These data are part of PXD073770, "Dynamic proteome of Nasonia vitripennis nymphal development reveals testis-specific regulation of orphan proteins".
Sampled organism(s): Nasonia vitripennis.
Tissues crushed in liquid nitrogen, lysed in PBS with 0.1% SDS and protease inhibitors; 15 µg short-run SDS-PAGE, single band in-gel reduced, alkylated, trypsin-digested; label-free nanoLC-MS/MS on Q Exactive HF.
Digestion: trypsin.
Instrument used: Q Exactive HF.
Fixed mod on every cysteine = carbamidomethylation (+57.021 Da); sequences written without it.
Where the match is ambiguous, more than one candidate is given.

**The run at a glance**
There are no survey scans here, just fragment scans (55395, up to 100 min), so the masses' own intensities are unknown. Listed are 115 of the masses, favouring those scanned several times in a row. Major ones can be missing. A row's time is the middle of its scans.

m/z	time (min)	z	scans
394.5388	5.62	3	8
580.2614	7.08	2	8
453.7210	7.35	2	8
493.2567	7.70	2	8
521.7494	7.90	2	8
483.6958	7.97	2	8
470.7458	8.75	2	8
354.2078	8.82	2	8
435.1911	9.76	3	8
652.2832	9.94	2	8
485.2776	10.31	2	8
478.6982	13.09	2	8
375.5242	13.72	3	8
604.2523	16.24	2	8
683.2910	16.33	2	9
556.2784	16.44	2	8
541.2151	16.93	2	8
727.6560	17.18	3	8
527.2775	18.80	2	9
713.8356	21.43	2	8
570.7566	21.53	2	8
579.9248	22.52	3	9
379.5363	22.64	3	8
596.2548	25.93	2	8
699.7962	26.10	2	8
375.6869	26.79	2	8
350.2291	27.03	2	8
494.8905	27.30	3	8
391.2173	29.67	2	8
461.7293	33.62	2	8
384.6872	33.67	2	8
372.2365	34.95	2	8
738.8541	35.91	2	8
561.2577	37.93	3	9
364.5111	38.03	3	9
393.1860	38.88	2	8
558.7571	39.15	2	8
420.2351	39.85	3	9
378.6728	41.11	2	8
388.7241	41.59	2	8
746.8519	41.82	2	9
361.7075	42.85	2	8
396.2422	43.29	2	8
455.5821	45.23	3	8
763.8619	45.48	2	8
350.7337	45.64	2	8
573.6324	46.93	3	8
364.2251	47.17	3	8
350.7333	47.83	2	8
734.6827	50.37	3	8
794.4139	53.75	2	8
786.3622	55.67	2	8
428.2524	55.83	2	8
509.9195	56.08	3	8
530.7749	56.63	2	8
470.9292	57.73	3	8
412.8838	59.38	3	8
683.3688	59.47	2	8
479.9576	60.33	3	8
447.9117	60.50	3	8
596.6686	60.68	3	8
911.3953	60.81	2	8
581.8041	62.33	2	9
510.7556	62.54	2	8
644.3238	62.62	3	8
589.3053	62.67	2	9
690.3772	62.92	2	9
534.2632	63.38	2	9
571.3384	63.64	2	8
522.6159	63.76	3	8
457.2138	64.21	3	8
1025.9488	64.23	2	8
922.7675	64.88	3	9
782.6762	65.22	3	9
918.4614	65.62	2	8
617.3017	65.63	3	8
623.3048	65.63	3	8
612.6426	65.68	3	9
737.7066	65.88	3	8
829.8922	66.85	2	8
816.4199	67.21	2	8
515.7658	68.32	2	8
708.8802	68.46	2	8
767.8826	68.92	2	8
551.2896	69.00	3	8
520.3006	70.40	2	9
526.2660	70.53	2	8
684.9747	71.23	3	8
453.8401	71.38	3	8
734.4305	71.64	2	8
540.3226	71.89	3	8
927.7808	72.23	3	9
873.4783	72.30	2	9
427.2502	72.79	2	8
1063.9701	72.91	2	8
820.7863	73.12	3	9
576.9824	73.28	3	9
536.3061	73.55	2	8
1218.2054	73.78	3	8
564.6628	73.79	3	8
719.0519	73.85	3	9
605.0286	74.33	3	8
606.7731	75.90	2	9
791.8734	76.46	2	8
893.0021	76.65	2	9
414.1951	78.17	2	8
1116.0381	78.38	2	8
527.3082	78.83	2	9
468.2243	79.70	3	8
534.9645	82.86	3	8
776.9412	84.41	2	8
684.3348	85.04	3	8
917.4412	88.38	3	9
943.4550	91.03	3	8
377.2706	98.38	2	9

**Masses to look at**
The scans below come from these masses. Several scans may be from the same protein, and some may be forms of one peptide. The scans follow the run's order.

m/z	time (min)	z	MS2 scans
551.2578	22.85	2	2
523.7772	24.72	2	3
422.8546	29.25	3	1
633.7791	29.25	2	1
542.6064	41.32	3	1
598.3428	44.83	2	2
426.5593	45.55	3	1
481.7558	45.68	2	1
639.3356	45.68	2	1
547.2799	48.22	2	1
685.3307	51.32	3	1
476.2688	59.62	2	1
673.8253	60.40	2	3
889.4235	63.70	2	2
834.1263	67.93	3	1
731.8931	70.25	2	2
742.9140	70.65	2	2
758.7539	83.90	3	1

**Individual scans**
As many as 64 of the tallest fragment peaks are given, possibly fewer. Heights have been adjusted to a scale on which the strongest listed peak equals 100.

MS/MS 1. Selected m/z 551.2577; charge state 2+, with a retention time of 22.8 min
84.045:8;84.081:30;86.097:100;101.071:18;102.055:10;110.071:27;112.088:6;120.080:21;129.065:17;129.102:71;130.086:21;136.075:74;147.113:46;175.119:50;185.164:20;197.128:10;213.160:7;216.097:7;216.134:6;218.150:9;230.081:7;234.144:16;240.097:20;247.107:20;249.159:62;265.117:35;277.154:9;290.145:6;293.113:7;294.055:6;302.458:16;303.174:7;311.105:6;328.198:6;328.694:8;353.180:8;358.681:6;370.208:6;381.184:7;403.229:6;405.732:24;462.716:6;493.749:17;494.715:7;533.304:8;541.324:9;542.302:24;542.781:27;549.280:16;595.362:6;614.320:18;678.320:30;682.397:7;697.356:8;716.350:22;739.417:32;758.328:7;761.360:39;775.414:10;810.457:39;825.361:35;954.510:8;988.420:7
What it could be:
  IYM(+15.99)EVM(+15.99)GAR: 0.99
From: Uncharacterized protein (A0A7M7H5T0)
Assigned peaks:
- imm. E-H2O, 84.045
- imm. L/I, 86.097
- imm. E, 102.055
- imm. R-NH3, 112.088
- imm. Y, 136.075
- y1, 175.119
- a2, 249.159
- b2, 277.154
- y3, 303.174
- y8-CH4SO^2, 462.716
- y8^2, 494.715
- y5, 549.280
- y6-CH4SO, 614.320
- y6, 678.320
- y7-CH4SO, 761.360
- y7, 825.361
- y8, 988.420

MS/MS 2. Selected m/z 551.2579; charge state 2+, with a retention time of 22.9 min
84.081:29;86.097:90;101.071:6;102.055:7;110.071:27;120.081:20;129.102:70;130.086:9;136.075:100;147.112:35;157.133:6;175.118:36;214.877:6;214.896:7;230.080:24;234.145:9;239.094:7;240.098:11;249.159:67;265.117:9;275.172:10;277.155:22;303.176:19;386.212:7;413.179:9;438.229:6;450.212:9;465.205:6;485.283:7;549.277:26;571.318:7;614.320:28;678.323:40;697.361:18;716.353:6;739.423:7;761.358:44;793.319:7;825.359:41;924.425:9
Same precursor as scan 1 and at about the same time. Shared peaks include scan 1's b2, y1, y3, y5, y6 and y7.
What it could be:
  IYM(+15.99)EVM(+15.99)GAR: 0.99
From: Uncharacterized protein (A0A7M7H5T0)
Assigned peaks:
- imm. L/I, 86.097
- imm. E, 102.055
- imm. Y, 136.075
- y1, 175.118
- a2, 249.159
- b2, 277.155
- y3, 303.176
- y4-CH4SO, 386.212
- y7^2, 413.179
- y4, 450.212
- y5-CH4SO, 485.283
- y5, 549.277
- y6-CH4SO, 614.320
- y6, 678.323
- y7-CH4SO, 761.358
- y7, 825.359
- y8-CH4SO, 924.425

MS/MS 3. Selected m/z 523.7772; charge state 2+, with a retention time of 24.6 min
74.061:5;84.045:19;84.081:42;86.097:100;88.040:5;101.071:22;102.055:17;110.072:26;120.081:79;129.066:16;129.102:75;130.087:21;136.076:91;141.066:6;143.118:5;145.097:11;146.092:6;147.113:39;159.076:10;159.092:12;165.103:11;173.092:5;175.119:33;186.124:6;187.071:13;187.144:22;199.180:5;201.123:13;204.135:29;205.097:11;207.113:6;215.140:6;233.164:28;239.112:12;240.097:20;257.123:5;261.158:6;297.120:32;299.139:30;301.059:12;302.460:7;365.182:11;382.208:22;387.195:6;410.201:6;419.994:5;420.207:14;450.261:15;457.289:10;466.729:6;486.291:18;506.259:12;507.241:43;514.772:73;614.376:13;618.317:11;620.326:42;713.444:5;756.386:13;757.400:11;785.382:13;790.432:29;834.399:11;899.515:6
What it could be:
  QQGLLSSEGK: 0.99
From: Uncharacterized protein (A0A7M7H5T0)
Assigned peaks:
- imm. E-H2O, 84.045
- imm. K-NH3, 84.081
- imm. L/I, 86.097
- a1, 101.071
- imm. E, 102.055
- y1-H2O, 129.102
- y1-NH3, 130.087
- y1, 147.113
- y2-H2O, 186.124
- y2, 204.135
- b2-H2O, 239.112
- b2-NH3, 240.097
- b2, 257.123
- b3-NH3, 297.120
- b4-NH3, 410.201
- y4, 420.207
- y5, 507.241
- p-H2O^2, 514.772
- y6, 620.326
- y8, 790.432

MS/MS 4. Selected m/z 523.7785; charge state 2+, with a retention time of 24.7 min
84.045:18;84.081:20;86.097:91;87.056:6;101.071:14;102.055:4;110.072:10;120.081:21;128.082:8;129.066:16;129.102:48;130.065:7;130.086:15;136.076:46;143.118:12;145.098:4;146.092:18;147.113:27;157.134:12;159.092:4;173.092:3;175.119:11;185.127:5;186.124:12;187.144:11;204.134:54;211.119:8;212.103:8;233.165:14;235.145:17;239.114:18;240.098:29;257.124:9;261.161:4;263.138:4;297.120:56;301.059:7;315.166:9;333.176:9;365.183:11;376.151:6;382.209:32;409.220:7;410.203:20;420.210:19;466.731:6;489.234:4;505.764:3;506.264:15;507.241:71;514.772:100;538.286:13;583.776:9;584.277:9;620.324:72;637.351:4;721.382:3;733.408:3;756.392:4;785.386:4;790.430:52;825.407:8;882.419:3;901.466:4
The same precursor as scan 3 and at about the same time. The peaks in common include that scan's b2, y1, y2, y4, y5, y6 and y8.
What it could be:
  QQGLLSSEGK: 0.99
From: Uncharacterized protein (A0A7M7H5T0)
Assigned peaks:
- imm. E-H2O, 84.045
- imm. K-NH3, 84.081
- imm. L/I, 86.097
- a1, 101.071
- imm. E, 102.055
- y1-H2O, 129.102
- y1-NH3, 130.086
- y1, 147.113
- y2-H2O, 186.124
- y2, 204.134
- b2-H2O, 239.114
- b2-NH3, 240.098
- b2, 257.124
- b3-NH3, 297.120
- y3-H2O, 315.166
- y3, 333.176
- b4-H2O, 409.220
- b4-NH3, 410.203
- y4, 420.210
- y5-H2O, 489.234
- y5, 507.241
- p-H2O^2, 514.772
- y6, 620.324
- y7, 733.408
- y8, 790.430
- b8-H2O, 825.407
- y9-NH3, 901.466

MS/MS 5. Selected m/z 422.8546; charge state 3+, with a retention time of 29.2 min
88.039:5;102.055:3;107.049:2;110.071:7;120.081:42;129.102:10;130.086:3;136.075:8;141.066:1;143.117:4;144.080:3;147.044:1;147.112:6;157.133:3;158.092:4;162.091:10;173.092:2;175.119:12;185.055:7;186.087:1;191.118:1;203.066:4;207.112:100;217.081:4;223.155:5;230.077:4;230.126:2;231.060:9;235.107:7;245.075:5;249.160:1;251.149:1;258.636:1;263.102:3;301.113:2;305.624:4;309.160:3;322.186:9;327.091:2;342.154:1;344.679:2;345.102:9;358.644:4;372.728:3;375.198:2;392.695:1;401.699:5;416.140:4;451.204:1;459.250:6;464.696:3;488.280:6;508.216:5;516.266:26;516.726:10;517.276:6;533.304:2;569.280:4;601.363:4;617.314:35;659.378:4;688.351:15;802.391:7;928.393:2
What it could be:
  SFDDNATGHFR: 0.99
From: Uncharacterized protein (A0A7M7H5T0)
Assigned peaks:
- imm. D, 88.039
- imm. H, 110.071
- imm. F, 120.081
- y1-NH3, 158.092
- int(AT), 173.092
- y1, 175.119
- int(NA), 186.087
- int(DD-CO), 203.066
- a2, 207.112
- int(DN), 230.077
- y3^2, 230.126
- int(DD), 231.060
- b2, 235.107
- y4^2, 258.636
- int(FD), 263.102
- int(DNA), 301.113
- y5^2, 309.160
- y2, 322.186
- int(GHF), 342.154
- y6^2, 344.679
- int(DDN), 345.102
- y7-H2O^2, 392.695
- y7^2, 401.699
- int(DDNA), 416.140
- y9-NH3^2, 508.216
- y4, 516.266
- y9^2, 516.726
- y5, 617.314
- y6, 688.351
- y7, 802.391

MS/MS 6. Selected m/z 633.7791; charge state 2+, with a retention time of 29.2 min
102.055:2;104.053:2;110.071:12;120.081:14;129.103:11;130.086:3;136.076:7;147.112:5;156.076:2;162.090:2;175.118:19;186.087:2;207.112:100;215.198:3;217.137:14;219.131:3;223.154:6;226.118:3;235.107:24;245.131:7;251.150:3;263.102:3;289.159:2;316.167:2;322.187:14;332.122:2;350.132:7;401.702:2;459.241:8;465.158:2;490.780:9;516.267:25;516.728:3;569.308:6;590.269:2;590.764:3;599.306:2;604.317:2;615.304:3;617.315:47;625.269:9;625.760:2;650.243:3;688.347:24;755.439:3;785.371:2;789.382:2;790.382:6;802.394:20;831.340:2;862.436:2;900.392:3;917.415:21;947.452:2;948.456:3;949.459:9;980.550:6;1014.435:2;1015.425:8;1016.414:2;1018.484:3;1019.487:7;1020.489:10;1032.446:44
The same neutral mass as scan 5, in a different charge state and at about the same time. Shared peaks include scan 5's y1, y2, y4, y5, y6, y7, y7^2 and y9^2.
What it could be:
  SFDDNATGHFR: 0.99
From: Uncharacterized protein (A0A7M7H5T0)
Assigned peaks:
- imm. H, 110.071
- imm. F, 120.081
- y1, 175.118
- int(NA), 186.087
- a2, 207.112
- b2, 235.107
- int(FD), 263.102
- y2, 322.187
- b3-H2O, 332.122
- b3, 350.132
- y7^2, 401.702
- y3, 459.241
- b4, 465.158
- y4, 516.267
- y9^2, 516.728
- y10^2, 590.269
- y5-H2O, 599.306
- y5, 617.315
- p-NH3^2, 625.269
- b6, 650.243
- y6, 688.347
- y7-NH3, 785.371
- y7, 802.394
- y8-NH3, 900.392
- y8, 917.415
- y9-H2O, 1014.435
- y9-NH3, 1015.425
- y9, 1032.446

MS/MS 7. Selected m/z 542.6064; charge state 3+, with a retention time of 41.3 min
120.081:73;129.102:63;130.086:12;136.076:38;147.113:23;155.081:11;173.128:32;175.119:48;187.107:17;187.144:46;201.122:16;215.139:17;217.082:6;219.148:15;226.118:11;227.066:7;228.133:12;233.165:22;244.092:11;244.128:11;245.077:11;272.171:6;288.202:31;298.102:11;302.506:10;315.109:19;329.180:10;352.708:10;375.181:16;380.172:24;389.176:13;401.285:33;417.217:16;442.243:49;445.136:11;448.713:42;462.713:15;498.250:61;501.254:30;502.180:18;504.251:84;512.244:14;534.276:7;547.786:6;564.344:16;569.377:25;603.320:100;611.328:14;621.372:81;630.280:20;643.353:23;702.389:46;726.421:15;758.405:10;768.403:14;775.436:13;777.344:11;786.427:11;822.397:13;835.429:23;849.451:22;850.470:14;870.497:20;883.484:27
What it could be:
  DRDDKFFVVSNAGR: 0.99
From: Aminomethyltransferase (A0A7M7G630)
Assigned peaks:
- imm. F, 120.081
- y1, 175.119
- b6-H2O^2, 380.172
- b6^2, 389.176
- y4, 417.217
- b7^2, 462.713
- b4, 502.180
- y5, 504.251
- b8^2, 512.244
- y6, 603.320
- y11-H2O^2, 611.328
- b5, 630.280
- y7, 702.389
- b6, 777.344
- y8, 849.451

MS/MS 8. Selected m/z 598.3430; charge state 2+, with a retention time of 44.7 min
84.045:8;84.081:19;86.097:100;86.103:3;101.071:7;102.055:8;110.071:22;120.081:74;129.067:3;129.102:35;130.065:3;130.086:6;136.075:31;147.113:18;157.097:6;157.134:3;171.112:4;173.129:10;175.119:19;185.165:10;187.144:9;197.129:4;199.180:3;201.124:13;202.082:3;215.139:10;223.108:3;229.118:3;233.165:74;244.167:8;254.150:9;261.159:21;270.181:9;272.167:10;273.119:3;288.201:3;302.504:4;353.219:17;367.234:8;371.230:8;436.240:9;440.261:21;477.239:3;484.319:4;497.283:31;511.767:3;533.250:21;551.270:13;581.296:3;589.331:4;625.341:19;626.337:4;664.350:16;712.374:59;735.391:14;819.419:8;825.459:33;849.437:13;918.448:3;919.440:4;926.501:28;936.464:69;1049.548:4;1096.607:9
What it could be:
  VGLTLSQGPPAR: 0.99
From: Aminomethyltransferase (A0A7M7G630)
Assigned peaks:
- imm. Q-NH3, 84.045
- imm. L/I, 86.097
- imm. Q, 101.071
- a2, 129.102
- b2, 157.097
- y1, 175.119
- b3, 270.181
- int(SQG), 273.119
- b4-H2O, 353.219
- b4, 371.230
- y4, 440.261
- y5, 497.283
- y6, 625.341
- y7, 712.374
- y8, 825.459
- y9, 926.501
- y11, 1096.607
Looks chimeric with: FLSNALDSTTK [z=2] - y1 147.113, b2 261.159, y4 436.240, y5 551.270, y6 664.350, y7 735.391, y9 936.464, y10 1049.548

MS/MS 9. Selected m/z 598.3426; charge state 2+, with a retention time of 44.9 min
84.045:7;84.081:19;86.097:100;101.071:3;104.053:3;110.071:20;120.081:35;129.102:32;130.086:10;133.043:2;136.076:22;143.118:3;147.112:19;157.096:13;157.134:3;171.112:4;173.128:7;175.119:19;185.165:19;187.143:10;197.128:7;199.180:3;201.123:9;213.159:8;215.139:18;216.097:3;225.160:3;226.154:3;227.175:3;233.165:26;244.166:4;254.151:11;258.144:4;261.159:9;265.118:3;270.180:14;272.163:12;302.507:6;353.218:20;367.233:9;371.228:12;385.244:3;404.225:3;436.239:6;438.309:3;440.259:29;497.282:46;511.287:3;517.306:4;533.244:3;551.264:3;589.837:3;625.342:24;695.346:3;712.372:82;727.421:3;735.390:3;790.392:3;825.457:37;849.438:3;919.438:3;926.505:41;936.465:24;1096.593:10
The same precursor as scan 8 and at about the same time. Recurring here: that scan's b4, y1, y4, y5, y6, y7, y8 and y9.
What it could be:
  VGLTLSQGPPAR: 0.99
From: Aminomethyltransferase (A0A7M7G630)
Assigned peaks:
- imm. Q-NH3, 84.045
- imm. L/I, 86.097
- imm. Q, 101.071
- a2, 129.102
- int(GL-CO), 143.118
- b2, 157.096
- int(GL), 171.112
- int(LS-CO), 173.128
- y1, 175.119
- int(LT-CO), 187.143
- int(LT-H2O), 197.128
- int(LS), 201.123
- int(LT), 215.139
- int(SQ), 216.097
- b3, 270.180
- b4-H2O, 353.218
- b4, 371.228
- int(GLTL), 385.244
- y8-H2O^2, 404.225
- y4, 440.259
- y5, 497.282
- y10-H2O^2, 511.287
- p-NH3^2, 589.837
- y6, 625.342
- y7-NH3, 695.346
- y7, 712.372
- y8, 825.457
- y9, 926.505
Looks chimeric with: FLSNALDSTTK [z=2] - y1 147.112, b2 261.159, y4 436.239, y5 551.264, y7 735.390, y9 936.465

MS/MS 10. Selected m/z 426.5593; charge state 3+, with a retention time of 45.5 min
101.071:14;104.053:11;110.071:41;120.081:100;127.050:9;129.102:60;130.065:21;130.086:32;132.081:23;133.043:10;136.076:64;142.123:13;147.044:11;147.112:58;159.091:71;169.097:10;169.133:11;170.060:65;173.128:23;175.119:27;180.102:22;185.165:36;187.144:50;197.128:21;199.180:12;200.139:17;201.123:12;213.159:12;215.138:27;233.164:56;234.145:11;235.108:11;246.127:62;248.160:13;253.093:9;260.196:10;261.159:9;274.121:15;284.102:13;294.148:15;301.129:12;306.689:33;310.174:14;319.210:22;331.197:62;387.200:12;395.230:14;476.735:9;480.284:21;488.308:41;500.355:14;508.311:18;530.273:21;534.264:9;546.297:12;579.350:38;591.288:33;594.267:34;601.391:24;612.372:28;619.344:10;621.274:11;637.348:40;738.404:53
What it could be:
  WNIDHPAIPSK: 0.99
From: Uncharacterized protein (A0A7M7H5T0)
Assigned peaks:
- imm. H, 110.071
- y1-H2O, 129.102
- y1-NH3, 130.086
- y1, 147.112
- imm. W, 159.091
- y2, 234.145
- b2-NH3, 284.102
- b2, 301.129
- y6^2, 306.689
- y3, 331.197
- y10^2, 546.297
- y6, 612.372

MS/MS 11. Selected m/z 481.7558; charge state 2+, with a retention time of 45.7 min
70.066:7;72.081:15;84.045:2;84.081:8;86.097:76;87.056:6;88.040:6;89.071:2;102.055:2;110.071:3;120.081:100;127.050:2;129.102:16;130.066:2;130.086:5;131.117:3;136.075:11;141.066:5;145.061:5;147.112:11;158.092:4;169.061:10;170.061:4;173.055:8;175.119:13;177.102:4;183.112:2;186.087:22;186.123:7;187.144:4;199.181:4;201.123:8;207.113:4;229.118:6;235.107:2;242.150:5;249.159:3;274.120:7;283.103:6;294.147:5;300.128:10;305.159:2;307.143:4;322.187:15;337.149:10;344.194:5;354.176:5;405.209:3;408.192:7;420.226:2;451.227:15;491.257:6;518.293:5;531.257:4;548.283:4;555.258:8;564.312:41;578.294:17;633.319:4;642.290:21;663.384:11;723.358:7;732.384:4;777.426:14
What it could be:
  ANNVLEFR: 0.99
From: Uncharacterized protein (A0A7M7H5T0)
Assigned peaks:
- imm. V, 72.081
- imm. E-H2O, 84.045
- imm. L/I, 86.097
- imm. N, 87.056
- imm. E, 102.055
- imm. F, 120.081
- a2, 158.092
- b2-NH3, 169.061
- y1, 175.119
- b2, 186.087
- b3-NH3, 283.103
- b3, 300.128
- y2-NH3, 305.159
- y2, 322.187
- y3, 451.227
- y4, 564.312
- y5, 663.384
- y6, 777.426
Looks chimeric with: LDVDLTER [z=2] - b2 229.118, y3 405.209, y4 518.293, y5 633.319, y6 732.384

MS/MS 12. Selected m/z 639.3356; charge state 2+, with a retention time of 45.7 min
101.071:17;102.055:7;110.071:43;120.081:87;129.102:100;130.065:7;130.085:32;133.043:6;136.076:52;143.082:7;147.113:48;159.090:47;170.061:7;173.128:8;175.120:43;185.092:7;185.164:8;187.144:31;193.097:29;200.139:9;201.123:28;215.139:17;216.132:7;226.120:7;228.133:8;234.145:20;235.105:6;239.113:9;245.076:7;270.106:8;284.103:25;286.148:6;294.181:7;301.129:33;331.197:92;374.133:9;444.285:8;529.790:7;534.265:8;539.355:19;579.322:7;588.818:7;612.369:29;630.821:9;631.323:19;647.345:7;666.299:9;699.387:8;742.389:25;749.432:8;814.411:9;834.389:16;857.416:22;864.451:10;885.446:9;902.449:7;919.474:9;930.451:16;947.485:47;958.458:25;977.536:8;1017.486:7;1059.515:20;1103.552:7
Same neutral mass as scan 10, in a different charge state and at about the same time. Recurring here: scan 10's b2, y1, y2, y3 and y6.
What it could be:
  WNIDHPAIPSK: 0.99
From: Uncharacterized protein (A0A7M7H5T0)
Assigned peaks:
- imm. H, 110.071
- y1-H2O, 129.102
- y1-NH3, 130.085
- y1, 147.113
- imm. W, 159.090
- y2-H2O, 216.132
- y2, 234.145
- b2-NH3, 284.103
- b2, 301.129
- y3, 331.197
- y4, 444.285
- y6, 612.369
- p-NH3^2, 630.821
- b5, 666.299
- y7, 749.432
- b7, 834.389
- y8, 864.451
- a8, 919.474
- b8-NH3, 930.451
- b8, 947.485
- y9, 977.536

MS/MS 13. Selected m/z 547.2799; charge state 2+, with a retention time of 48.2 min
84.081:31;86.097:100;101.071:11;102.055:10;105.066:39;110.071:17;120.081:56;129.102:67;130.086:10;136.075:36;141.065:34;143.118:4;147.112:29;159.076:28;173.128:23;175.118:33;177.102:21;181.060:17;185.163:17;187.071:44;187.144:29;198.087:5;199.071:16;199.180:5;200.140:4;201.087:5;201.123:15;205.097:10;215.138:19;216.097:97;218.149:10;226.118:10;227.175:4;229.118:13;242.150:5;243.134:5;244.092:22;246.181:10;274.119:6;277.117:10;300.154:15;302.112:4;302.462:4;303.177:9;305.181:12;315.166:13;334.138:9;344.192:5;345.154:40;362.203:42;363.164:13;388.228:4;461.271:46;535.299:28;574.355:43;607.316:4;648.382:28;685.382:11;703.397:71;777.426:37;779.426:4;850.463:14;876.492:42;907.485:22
What it could be:
  ADGFEIVGSAK: 0.99
From: Uncharacterized protein (A0A7M7H5T0)
Assigned peaks:
- imm. K-NH3, 84.081
- imm. L/I, 86.097
- imm. E, 102.055
- imm. F, 120.081
- y1-H2O, 129.102
- y1-NH3, 130.086
- y1, 147.112
- a2, 159.076
- int(GF-CO), 177.102
- b2, 187.071
- y2-H2O, 200.140
- y2-NH3, 201.123
- int(GF), 205.097
- int(EI-CO), 215.138
- a3, 216.097
- y2, 218.149
- int(EI), 243.134
- b3, 244.092
- int(FE), 277.117
- y3, 305.181
- int(GFE), 334.138
- y4-H2O, 344.192
- y4, 362.203
- y5, 461.271
- y6, 574.355
- y7-H2O, 685.382
- y7, 703.397
- y8, 850.463
- y9, 907.485
Looks chimeric with: SQVEIFVNR [z=2] - y1 175.118, b3 315.166, y3 388.228, y4 535.299, y5 648.382, y6 777.426, y7 876.492

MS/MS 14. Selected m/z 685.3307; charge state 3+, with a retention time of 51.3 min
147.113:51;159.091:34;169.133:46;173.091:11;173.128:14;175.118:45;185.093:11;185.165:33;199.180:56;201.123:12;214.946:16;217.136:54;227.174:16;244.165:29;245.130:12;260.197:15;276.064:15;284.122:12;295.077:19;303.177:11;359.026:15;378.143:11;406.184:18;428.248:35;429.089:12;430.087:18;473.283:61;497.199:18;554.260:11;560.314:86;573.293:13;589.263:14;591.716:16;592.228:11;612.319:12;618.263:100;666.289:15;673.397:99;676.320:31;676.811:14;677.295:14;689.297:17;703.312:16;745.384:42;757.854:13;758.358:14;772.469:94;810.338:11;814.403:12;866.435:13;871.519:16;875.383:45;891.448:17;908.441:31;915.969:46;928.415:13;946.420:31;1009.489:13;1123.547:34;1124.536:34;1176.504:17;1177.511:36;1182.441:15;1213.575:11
What it could be:
  M(+15.99)KSDCGTAEDAVVISGIAGR isolated at M+1: 0.90
From: Uncharacterized protein (A0A7M7H5T0)
Assigned peaks:
- y1, 175.118
- y3, 303.177
- y5, 473.283
- y6, 560.314
- b11^2, 591.716
- y7, 673.397
- y8, 772.469
- b11, 1182.441

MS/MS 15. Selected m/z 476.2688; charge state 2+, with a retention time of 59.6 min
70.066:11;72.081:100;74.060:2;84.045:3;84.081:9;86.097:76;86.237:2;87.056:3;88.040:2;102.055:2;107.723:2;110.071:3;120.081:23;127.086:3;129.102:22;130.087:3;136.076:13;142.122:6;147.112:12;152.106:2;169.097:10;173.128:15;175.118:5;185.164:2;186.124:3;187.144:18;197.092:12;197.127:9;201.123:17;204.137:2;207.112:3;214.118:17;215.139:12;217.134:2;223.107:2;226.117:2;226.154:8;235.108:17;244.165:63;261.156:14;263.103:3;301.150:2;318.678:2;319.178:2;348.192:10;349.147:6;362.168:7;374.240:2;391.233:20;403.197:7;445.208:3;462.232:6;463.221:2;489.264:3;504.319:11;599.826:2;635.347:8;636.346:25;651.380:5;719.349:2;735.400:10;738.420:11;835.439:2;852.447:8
What it could be:
  VNSFLFPK: 0.99
From: Uncharacterized protein (A0A7M7H5T0)
Assigned peaks:
- imm. P, 70.066
- imm. V, 72.081
- imm. K-NH3, 84.081
- imm. L/I, 86.097
- imm. N, 87.056
- imm. F, 120.081
- y1-H2O, 129.102
- y1-NH3, 130.087
- y1, 147.112
- a2, 186.124
- b2-NH3, 197.092
- int(SF-CO), 207.112
- b2, 214.118
- y2-H2O, 226.154
- int(SF), 235.108
- y2, 244.165
- b3, 301.150
- int(SFL), 348.192
- int(NSF), 349.147
- y3, 391.233
- int(NSFL), 462.232
- y4, 504.319
- y5, 651.380
- y6, 738.420
- y7-NH3, 835.439

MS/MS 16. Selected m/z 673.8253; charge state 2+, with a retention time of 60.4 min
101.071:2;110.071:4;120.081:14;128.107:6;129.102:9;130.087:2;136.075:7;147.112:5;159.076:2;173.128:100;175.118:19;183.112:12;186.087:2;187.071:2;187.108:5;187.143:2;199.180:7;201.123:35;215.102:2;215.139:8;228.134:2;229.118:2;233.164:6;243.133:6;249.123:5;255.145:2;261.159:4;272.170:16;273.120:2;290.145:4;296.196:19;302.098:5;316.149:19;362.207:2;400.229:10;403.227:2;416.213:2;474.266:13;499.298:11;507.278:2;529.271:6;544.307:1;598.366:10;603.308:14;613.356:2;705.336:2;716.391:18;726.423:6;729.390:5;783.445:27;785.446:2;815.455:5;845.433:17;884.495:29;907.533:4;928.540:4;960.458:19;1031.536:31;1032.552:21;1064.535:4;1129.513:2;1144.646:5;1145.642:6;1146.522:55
What it could be:
  SIDADELEAIDR: 0.99
From: Uncharacterized protein (A0A7M7H5T0)
Assigned peaks:
- int(DA-CO), 159.076
- a2, 173.128
- y1, 175.118
- b2-H2O, 183.112
- int(DA), 187.071
- b2, 201.123
- int(EL-CO), 215.139
- int(ID), 229.118
- int(EL), 243.133
- y2-NH3, 273.120
- y2, 290.145
- int(DAD), 302.098
- b3, 316.149
- y3, 403.227
- y4, 474.266
- y5, 603.308
- y6, 716.391
- y7, 845.433
- y8, 960.458
- y10, 1146.522

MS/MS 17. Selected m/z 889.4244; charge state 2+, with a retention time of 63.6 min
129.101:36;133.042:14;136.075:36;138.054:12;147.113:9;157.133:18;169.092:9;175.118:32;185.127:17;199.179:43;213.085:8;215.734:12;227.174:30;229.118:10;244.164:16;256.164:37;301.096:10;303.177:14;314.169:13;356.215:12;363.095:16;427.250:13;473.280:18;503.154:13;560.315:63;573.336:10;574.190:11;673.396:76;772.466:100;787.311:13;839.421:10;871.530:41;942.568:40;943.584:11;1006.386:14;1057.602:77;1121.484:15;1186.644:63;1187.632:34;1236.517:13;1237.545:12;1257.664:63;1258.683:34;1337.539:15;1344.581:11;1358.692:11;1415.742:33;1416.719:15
What it could be:
  SDCGTAEDAVVISGIAGR: 0.99
From: Uncharacterized protein (A0A7M7H5T0)
Assigned peaks:
- imm. C(cam), 133.042
- int(IA-CO), 157.133
- y1, 175.118
- int(IA), 185.127
- y3, 303.177
- b3, 363.095
- y5, 473.280
- b5-H2O, 503.154
- y6, 560.315
- b6-H2O, 574.190
- y7, 673.396
- y8, 772.466
- y9, 871.530
- y10, 942.568
- b10, 1006.386
- y11, 1057.602
- y12, 1186.644
- y13, 1257.664
- b14-H2O, 1344.581
- y15, 1415.742

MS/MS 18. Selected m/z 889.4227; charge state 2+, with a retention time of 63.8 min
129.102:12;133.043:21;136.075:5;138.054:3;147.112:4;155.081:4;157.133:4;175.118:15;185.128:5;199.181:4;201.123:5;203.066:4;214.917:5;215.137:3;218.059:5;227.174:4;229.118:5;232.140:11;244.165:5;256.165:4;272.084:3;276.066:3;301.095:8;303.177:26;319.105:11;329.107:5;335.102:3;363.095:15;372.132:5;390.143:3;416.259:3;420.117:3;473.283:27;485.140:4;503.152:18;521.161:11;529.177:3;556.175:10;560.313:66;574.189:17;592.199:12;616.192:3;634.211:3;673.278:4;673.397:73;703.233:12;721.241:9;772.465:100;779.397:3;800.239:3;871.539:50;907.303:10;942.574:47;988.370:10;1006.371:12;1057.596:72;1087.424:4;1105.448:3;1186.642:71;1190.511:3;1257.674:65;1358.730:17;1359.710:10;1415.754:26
Same precursor as scan 17 and at about the same time. The peaks in common include that scan's y7, y8, y9, y10, y11, y12, y13 and y15.
What it could be:
  SDCGTAEDAVVISGIAGR: 0.99
From: Uncharacterized protein (A0A7M7H5T0)
Assigned peaks:
- imm. C(cam), 133.043
- int(IA-CO), 157.133
- y1, 175.118
- int(IA), 185.128
- int(IS), 201.123
- b2, 203.066
- int(CG), 218.059
- y2, 232.140
- int(DC), 276.066
- int(CGT-H2O), 301.095
- y3, 303.177
- int(CGT), 319.105
- a3, 335.102
- b3, 363.095
- int(CGTA), 390.143
- y4, 416.259
- b4, 420.117
- y5, 473.283
- b5-H2O, 503.152
- b5, 521.161
- y6, 560.313
- b6-H2O, 574.189
- b6, 592.199
- y7, 673.397
- b7-H2O, 703.233
- b7, 721.241
- y8, 772.465
- y16-H2O^2, 779.397
- y9, 871.539
- b9, 907.303
- y10, 942.574
- b10-H2O, 988.370
- b10, 1006.371
- y11, 1057.596
- b11-H2O, 1087.424
- b11, 1105.448
- y12, 1186.642
- y13, 1257.674
- y14, 1358.730
- y15, 1415.754

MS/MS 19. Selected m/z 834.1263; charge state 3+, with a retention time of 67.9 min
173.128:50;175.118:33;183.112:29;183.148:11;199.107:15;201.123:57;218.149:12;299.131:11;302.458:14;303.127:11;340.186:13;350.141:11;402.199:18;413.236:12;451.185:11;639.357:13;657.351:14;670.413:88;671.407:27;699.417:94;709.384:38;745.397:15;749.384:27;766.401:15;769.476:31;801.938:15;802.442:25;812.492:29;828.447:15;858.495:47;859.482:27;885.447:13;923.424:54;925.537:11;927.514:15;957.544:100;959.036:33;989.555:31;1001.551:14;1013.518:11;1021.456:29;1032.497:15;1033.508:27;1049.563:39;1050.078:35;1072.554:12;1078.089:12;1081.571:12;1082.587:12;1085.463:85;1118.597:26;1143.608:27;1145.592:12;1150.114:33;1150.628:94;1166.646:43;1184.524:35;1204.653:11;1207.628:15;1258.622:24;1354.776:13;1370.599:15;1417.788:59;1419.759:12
What it could be:
  VTSGGPSPTLGKPIAM(+15.99)GYVPLELAK isolated at M+1: 0.99
From: Aminomethyltransferase (A0A7M7G630)
Assigned peaks:
- a2, 173.128
- b2-H2O, 183.112
- b2, 201.123
- y2, 218.149
- int(SGGP), 299.131
- int(TSGG), 303.127
- int(PLE), 340.186
- b5, 402.199
- y6, 670.413
- y13^2, 709.384
- y7, 769.476
- y15^2, 801.938
- y15^2 M+1, 802.442
- y16^2, 858.495
- y18-CH4SO^2, 925.537
- y18^2, 957.544
- y9, 989.555
- y20^2, 1049.563
- y21^2, 1078.089
- b12, 1082.587
- y10-H2O, 1118.597
- y23^2, 1150.114
- y11, 1207.628
- y13, 1417.788

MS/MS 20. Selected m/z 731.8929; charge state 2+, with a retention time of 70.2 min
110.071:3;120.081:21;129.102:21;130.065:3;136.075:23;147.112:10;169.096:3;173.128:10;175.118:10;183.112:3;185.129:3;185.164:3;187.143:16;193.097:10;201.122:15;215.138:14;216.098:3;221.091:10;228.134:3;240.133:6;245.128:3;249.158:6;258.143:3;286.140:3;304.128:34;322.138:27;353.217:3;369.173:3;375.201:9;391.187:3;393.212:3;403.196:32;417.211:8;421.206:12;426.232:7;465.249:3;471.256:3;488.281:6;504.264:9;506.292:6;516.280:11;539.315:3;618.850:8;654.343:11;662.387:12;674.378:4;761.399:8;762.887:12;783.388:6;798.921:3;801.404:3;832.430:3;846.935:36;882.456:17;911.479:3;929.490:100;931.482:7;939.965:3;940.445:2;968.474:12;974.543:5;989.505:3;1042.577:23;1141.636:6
What it could be:
  GYTVLPASGILDEK: 0.99
From: a variant or close relative of Uncharacterized protein (A0A7M7H5T0)
Assigned peaks:
- y1-H2O, 129.102
- imm. Y, 136.075
- y1, 147.112
- int(PA), 169.096
- int(TV-CO), 173.128
- int(TV-H2O), 183.112
- a2, 193.097
- int(TV), 201.122
- int(ASG), 216.098
- b2, 221.091
- y2-H2O, 258.143
- b3-H2O, 304.128
- b3, 322.138
- a4, 393.212
- b4-H2O, 403.196
- b4, 421.206
- int(PASGI), 426.232
- y9^2, 465.249
- y4, 504.264
- b5-H2O, 516.280
- int(PASGIL), 539.315
- y7, 761.399
- y8, 832.430
- y9-H2O, 911.479
- y9, 929.490
- y10, 1042.577
- y11, 1141.636

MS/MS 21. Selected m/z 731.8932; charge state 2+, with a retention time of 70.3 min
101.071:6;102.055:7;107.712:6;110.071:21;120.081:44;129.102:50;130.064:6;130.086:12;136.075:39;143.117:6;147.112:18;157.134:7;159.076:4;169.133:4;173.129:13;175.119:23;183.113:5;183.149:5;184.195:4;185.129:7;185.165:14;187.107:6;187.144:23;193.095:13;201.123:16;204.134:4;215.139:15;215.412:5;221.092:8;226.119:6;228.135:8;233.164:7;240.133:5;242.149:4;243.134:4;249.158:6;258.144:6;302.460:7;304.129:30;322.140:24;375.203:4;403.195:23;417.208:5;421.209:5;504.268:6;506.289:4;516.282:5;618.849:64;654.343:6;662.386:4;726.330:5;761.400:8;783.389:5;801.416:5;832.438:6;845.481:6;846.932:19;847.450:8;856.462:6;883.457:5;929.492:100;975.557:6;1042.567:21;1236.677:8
The same precursor as scan 20 and at about the same time. Shared peaks include scan 20's b3, b4, y1, y4, y7, y8, y9 and y10.
What it could be:
  GYTVLPASGILDEK: 0.99
From: a variant or close relative of Uncharacterized protein (A0A7M7H5T0)
Assigned peaks:
- imm. E, 102.055
- y1-H2O, 129.102
- y1-NH3, 130.086
- imm. Y, 136.075
- y1, 147.112
- a2, 193.095
- b2, 221.092
- y2-H2O, 258.144
- b3-H2O, 304.129
- b3, 322.140
- b4-H2O, 403.195
- b4, 421.209
- y4, 504.268
- b5-H2O, 516.282
- y7, 761.400
- y8, 832.438
- y9, 929.492
- y10, 1042.567

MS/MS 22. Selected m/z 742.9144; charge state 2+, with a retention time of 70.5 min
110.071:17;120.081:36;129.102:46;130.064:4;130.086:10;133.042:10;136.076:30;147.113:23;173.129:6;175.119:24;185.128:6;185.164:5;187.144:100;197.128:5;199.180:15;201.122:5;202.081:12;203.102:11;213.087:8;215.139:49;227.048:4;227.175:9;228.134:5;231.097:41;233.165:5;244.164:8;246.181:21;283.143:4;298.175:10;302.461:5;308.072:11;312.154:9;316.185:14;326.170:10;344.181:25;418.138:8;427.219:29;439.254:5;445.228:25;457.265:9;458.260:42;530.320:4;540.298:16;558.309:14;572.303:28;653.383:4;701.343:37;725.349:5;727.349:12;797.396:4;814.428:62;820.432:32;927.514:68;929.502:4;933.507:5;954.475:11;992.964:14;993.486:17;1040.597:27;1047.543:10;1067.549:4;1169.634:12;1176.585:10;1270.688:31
What it could be:
  TITEIILENPDVK: 0.99
From: Aminomethyltransferase (A0A7M7G630)
Assigned peaks:
- y1-H2O, 129.102
- y1-NH3, 130.086
- y1, 147.113
- a2, 187.144
- b2-H2O, 197.128
- int(II-CO), 199.180
- int(TE-CO), 203.102
- int(PD), 213.087
- b2, 215.139
- int(II), 227.175
- int(TE), 231.097
- y2, 246.181
- b3-H2O, 298.175
- int(PDV), 312.154
- b3, 316.185
- y3-NH3, 344.181
- b4-H2O, 427.219
- b4, 445.228
- int(ITEI), 457.265
- y4, 458.260
- a5, 530.320
- b5-H2O, 540.298
- b5, 558.309
- y5, 572.303
- b6-H2O, 653.383
- y6, 701.343
- y7-NH3, 797.396
- y7, 814.428
- y8, 927.514
- y9, 1040.597
- y10, 1169.634
- y11, 1270.688

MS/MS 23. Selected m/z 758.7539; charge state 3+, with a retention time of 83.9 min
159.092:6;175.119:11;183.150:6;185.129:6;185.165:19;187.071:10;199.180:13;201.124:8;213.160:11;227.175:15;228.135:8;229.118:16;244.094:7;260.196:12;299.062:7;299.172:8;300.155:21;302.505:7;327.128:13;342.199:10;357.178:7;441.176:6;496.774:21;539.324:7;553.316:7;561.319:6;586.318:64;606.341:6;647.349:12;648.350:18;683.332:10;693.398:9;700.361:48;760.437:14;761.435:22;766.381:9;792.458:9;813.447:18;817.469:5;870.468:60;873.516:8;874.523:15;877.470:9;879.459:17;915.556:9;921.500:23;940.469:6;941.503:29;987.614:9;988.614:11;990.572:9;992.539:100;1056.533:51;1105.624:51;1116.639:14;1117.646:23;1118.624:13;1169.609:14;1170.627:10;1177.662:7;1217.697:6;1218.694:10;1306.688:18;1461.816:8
What it could be:
  LLLEHSVEAIIDAGINPNDLK: 0.90
From: Uncharacterized protein (A0A7M7H5T0)
Assigned peaks:
- int(AI), 185.129
- int(DA), 187.071
- a2, 199.180
- int(VE-CO), 201.124
- b2, 227.175
- int(IN), 228.135
- int(VE), 229.118
- int(DAG), 244.094
- y2, 260.196
- int(VEA), 300.155
- int(PND), 327.128
- int(IID), 342.199
- int(IDAG), 357.178
- b9^2, 496.774
- b10^2, 553.316
- y5, 586.318
- y6-NH3, 683.332
- b6, 693.398
- y6, 700.361
- b7, 792.458
- y7, 813.447
- y8, 870.468
- b8, 921.500
- y9, 941.503
- b9, 992.539
- y10, 1056.533
- b10, 1105.624
- y11, 1169.609
- b11, 1218.694

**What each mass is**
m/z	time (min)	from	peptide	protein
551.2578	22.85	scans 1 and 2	IYM(+15.99)EVM(+15.99)GAR	Uncharacterized protein (A0A7M7H5T0)
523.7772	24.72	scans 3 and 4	QQGLLSSEGK	Uncharacterized protein (A0A7M7H5T0)
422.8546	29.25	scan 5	SFDDNATGHFR	Uncharacterized protein (A0A7M7H5T0)
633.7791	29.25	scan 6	SFDDNATGHFR	Uncharacterized protein (A0A7M7H5T0)
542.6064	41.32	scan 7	DRDDKFFVVSNAGR	Aminomethyltransferase (A0A7M7G630)
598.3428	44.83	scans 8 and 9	VGLTLSQGPPAR	Aminomethyltransferase (A0A7M7G630)
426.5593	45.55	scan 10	WNIDHPAIPSK	Uncharacterized protein (A0A7M7H5T0)
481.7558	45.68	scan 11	ANNVLEFR	Uncharacterized protein (A0A7M7H5T0)
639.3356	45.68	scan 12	WNIDHPAIPSK	Uncharacterized protein (A0A7M7H5T0)
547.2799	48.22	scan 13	ADGFEIVGSAK	Uncharacterized protein (A0A7M7H5T0)
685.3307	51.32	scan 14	M(+15.99)KSDCGTAEDAVVISGIAGR isolated at M+1	Uncharacterized protein (A0A7M7H5T0)
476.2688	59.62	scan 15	VNSFLFPK	Uncharacterized protein (A0A7M7H5T0)
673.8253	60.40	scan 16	SIDADELEAIDR	Uncharacterized protein (A0A7M7H5T0)
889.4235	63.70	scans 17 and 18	SDCGTAEDAVVISGIAGR	Uncharacterized protein (A0A7M7H5T0)
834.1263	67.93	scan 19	VTSGGPSPTLGKPIAM(+15.99)GYVPLELAK isolated at M+1	Aminomethyltransferase (A0A7M7G630)
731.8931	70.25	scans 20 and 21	GYTVLPASGILDEK	a variant or close relative of Uncharacterized protein (A0A7M7H5T0)
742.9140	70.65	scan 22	TITEIILENPDVK	Aminomethyltransferase (A0A7M7G630)
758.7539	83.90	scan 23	LLLEHSVEAIIDAGINPNDLK	Uncharacterized protein (A0A7M7H5T0)

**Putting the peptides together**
- Scans 1, 2, 3, 4, 5, 6, 10, 11, 12, 13, 14, 15, 16, 17, 18, 20, 21 and 23: 12 peptides of Uncharacterized protein (A0A7M7H5T0) or of its close relatives.
- Scans 7, 8, 9, 19 and 22: 4 peptides of Aminomethyltransferase (A0A7M7G630). These scans cover residues 228-241, 337-349, 416-427 and 443-467 of its 499 residues.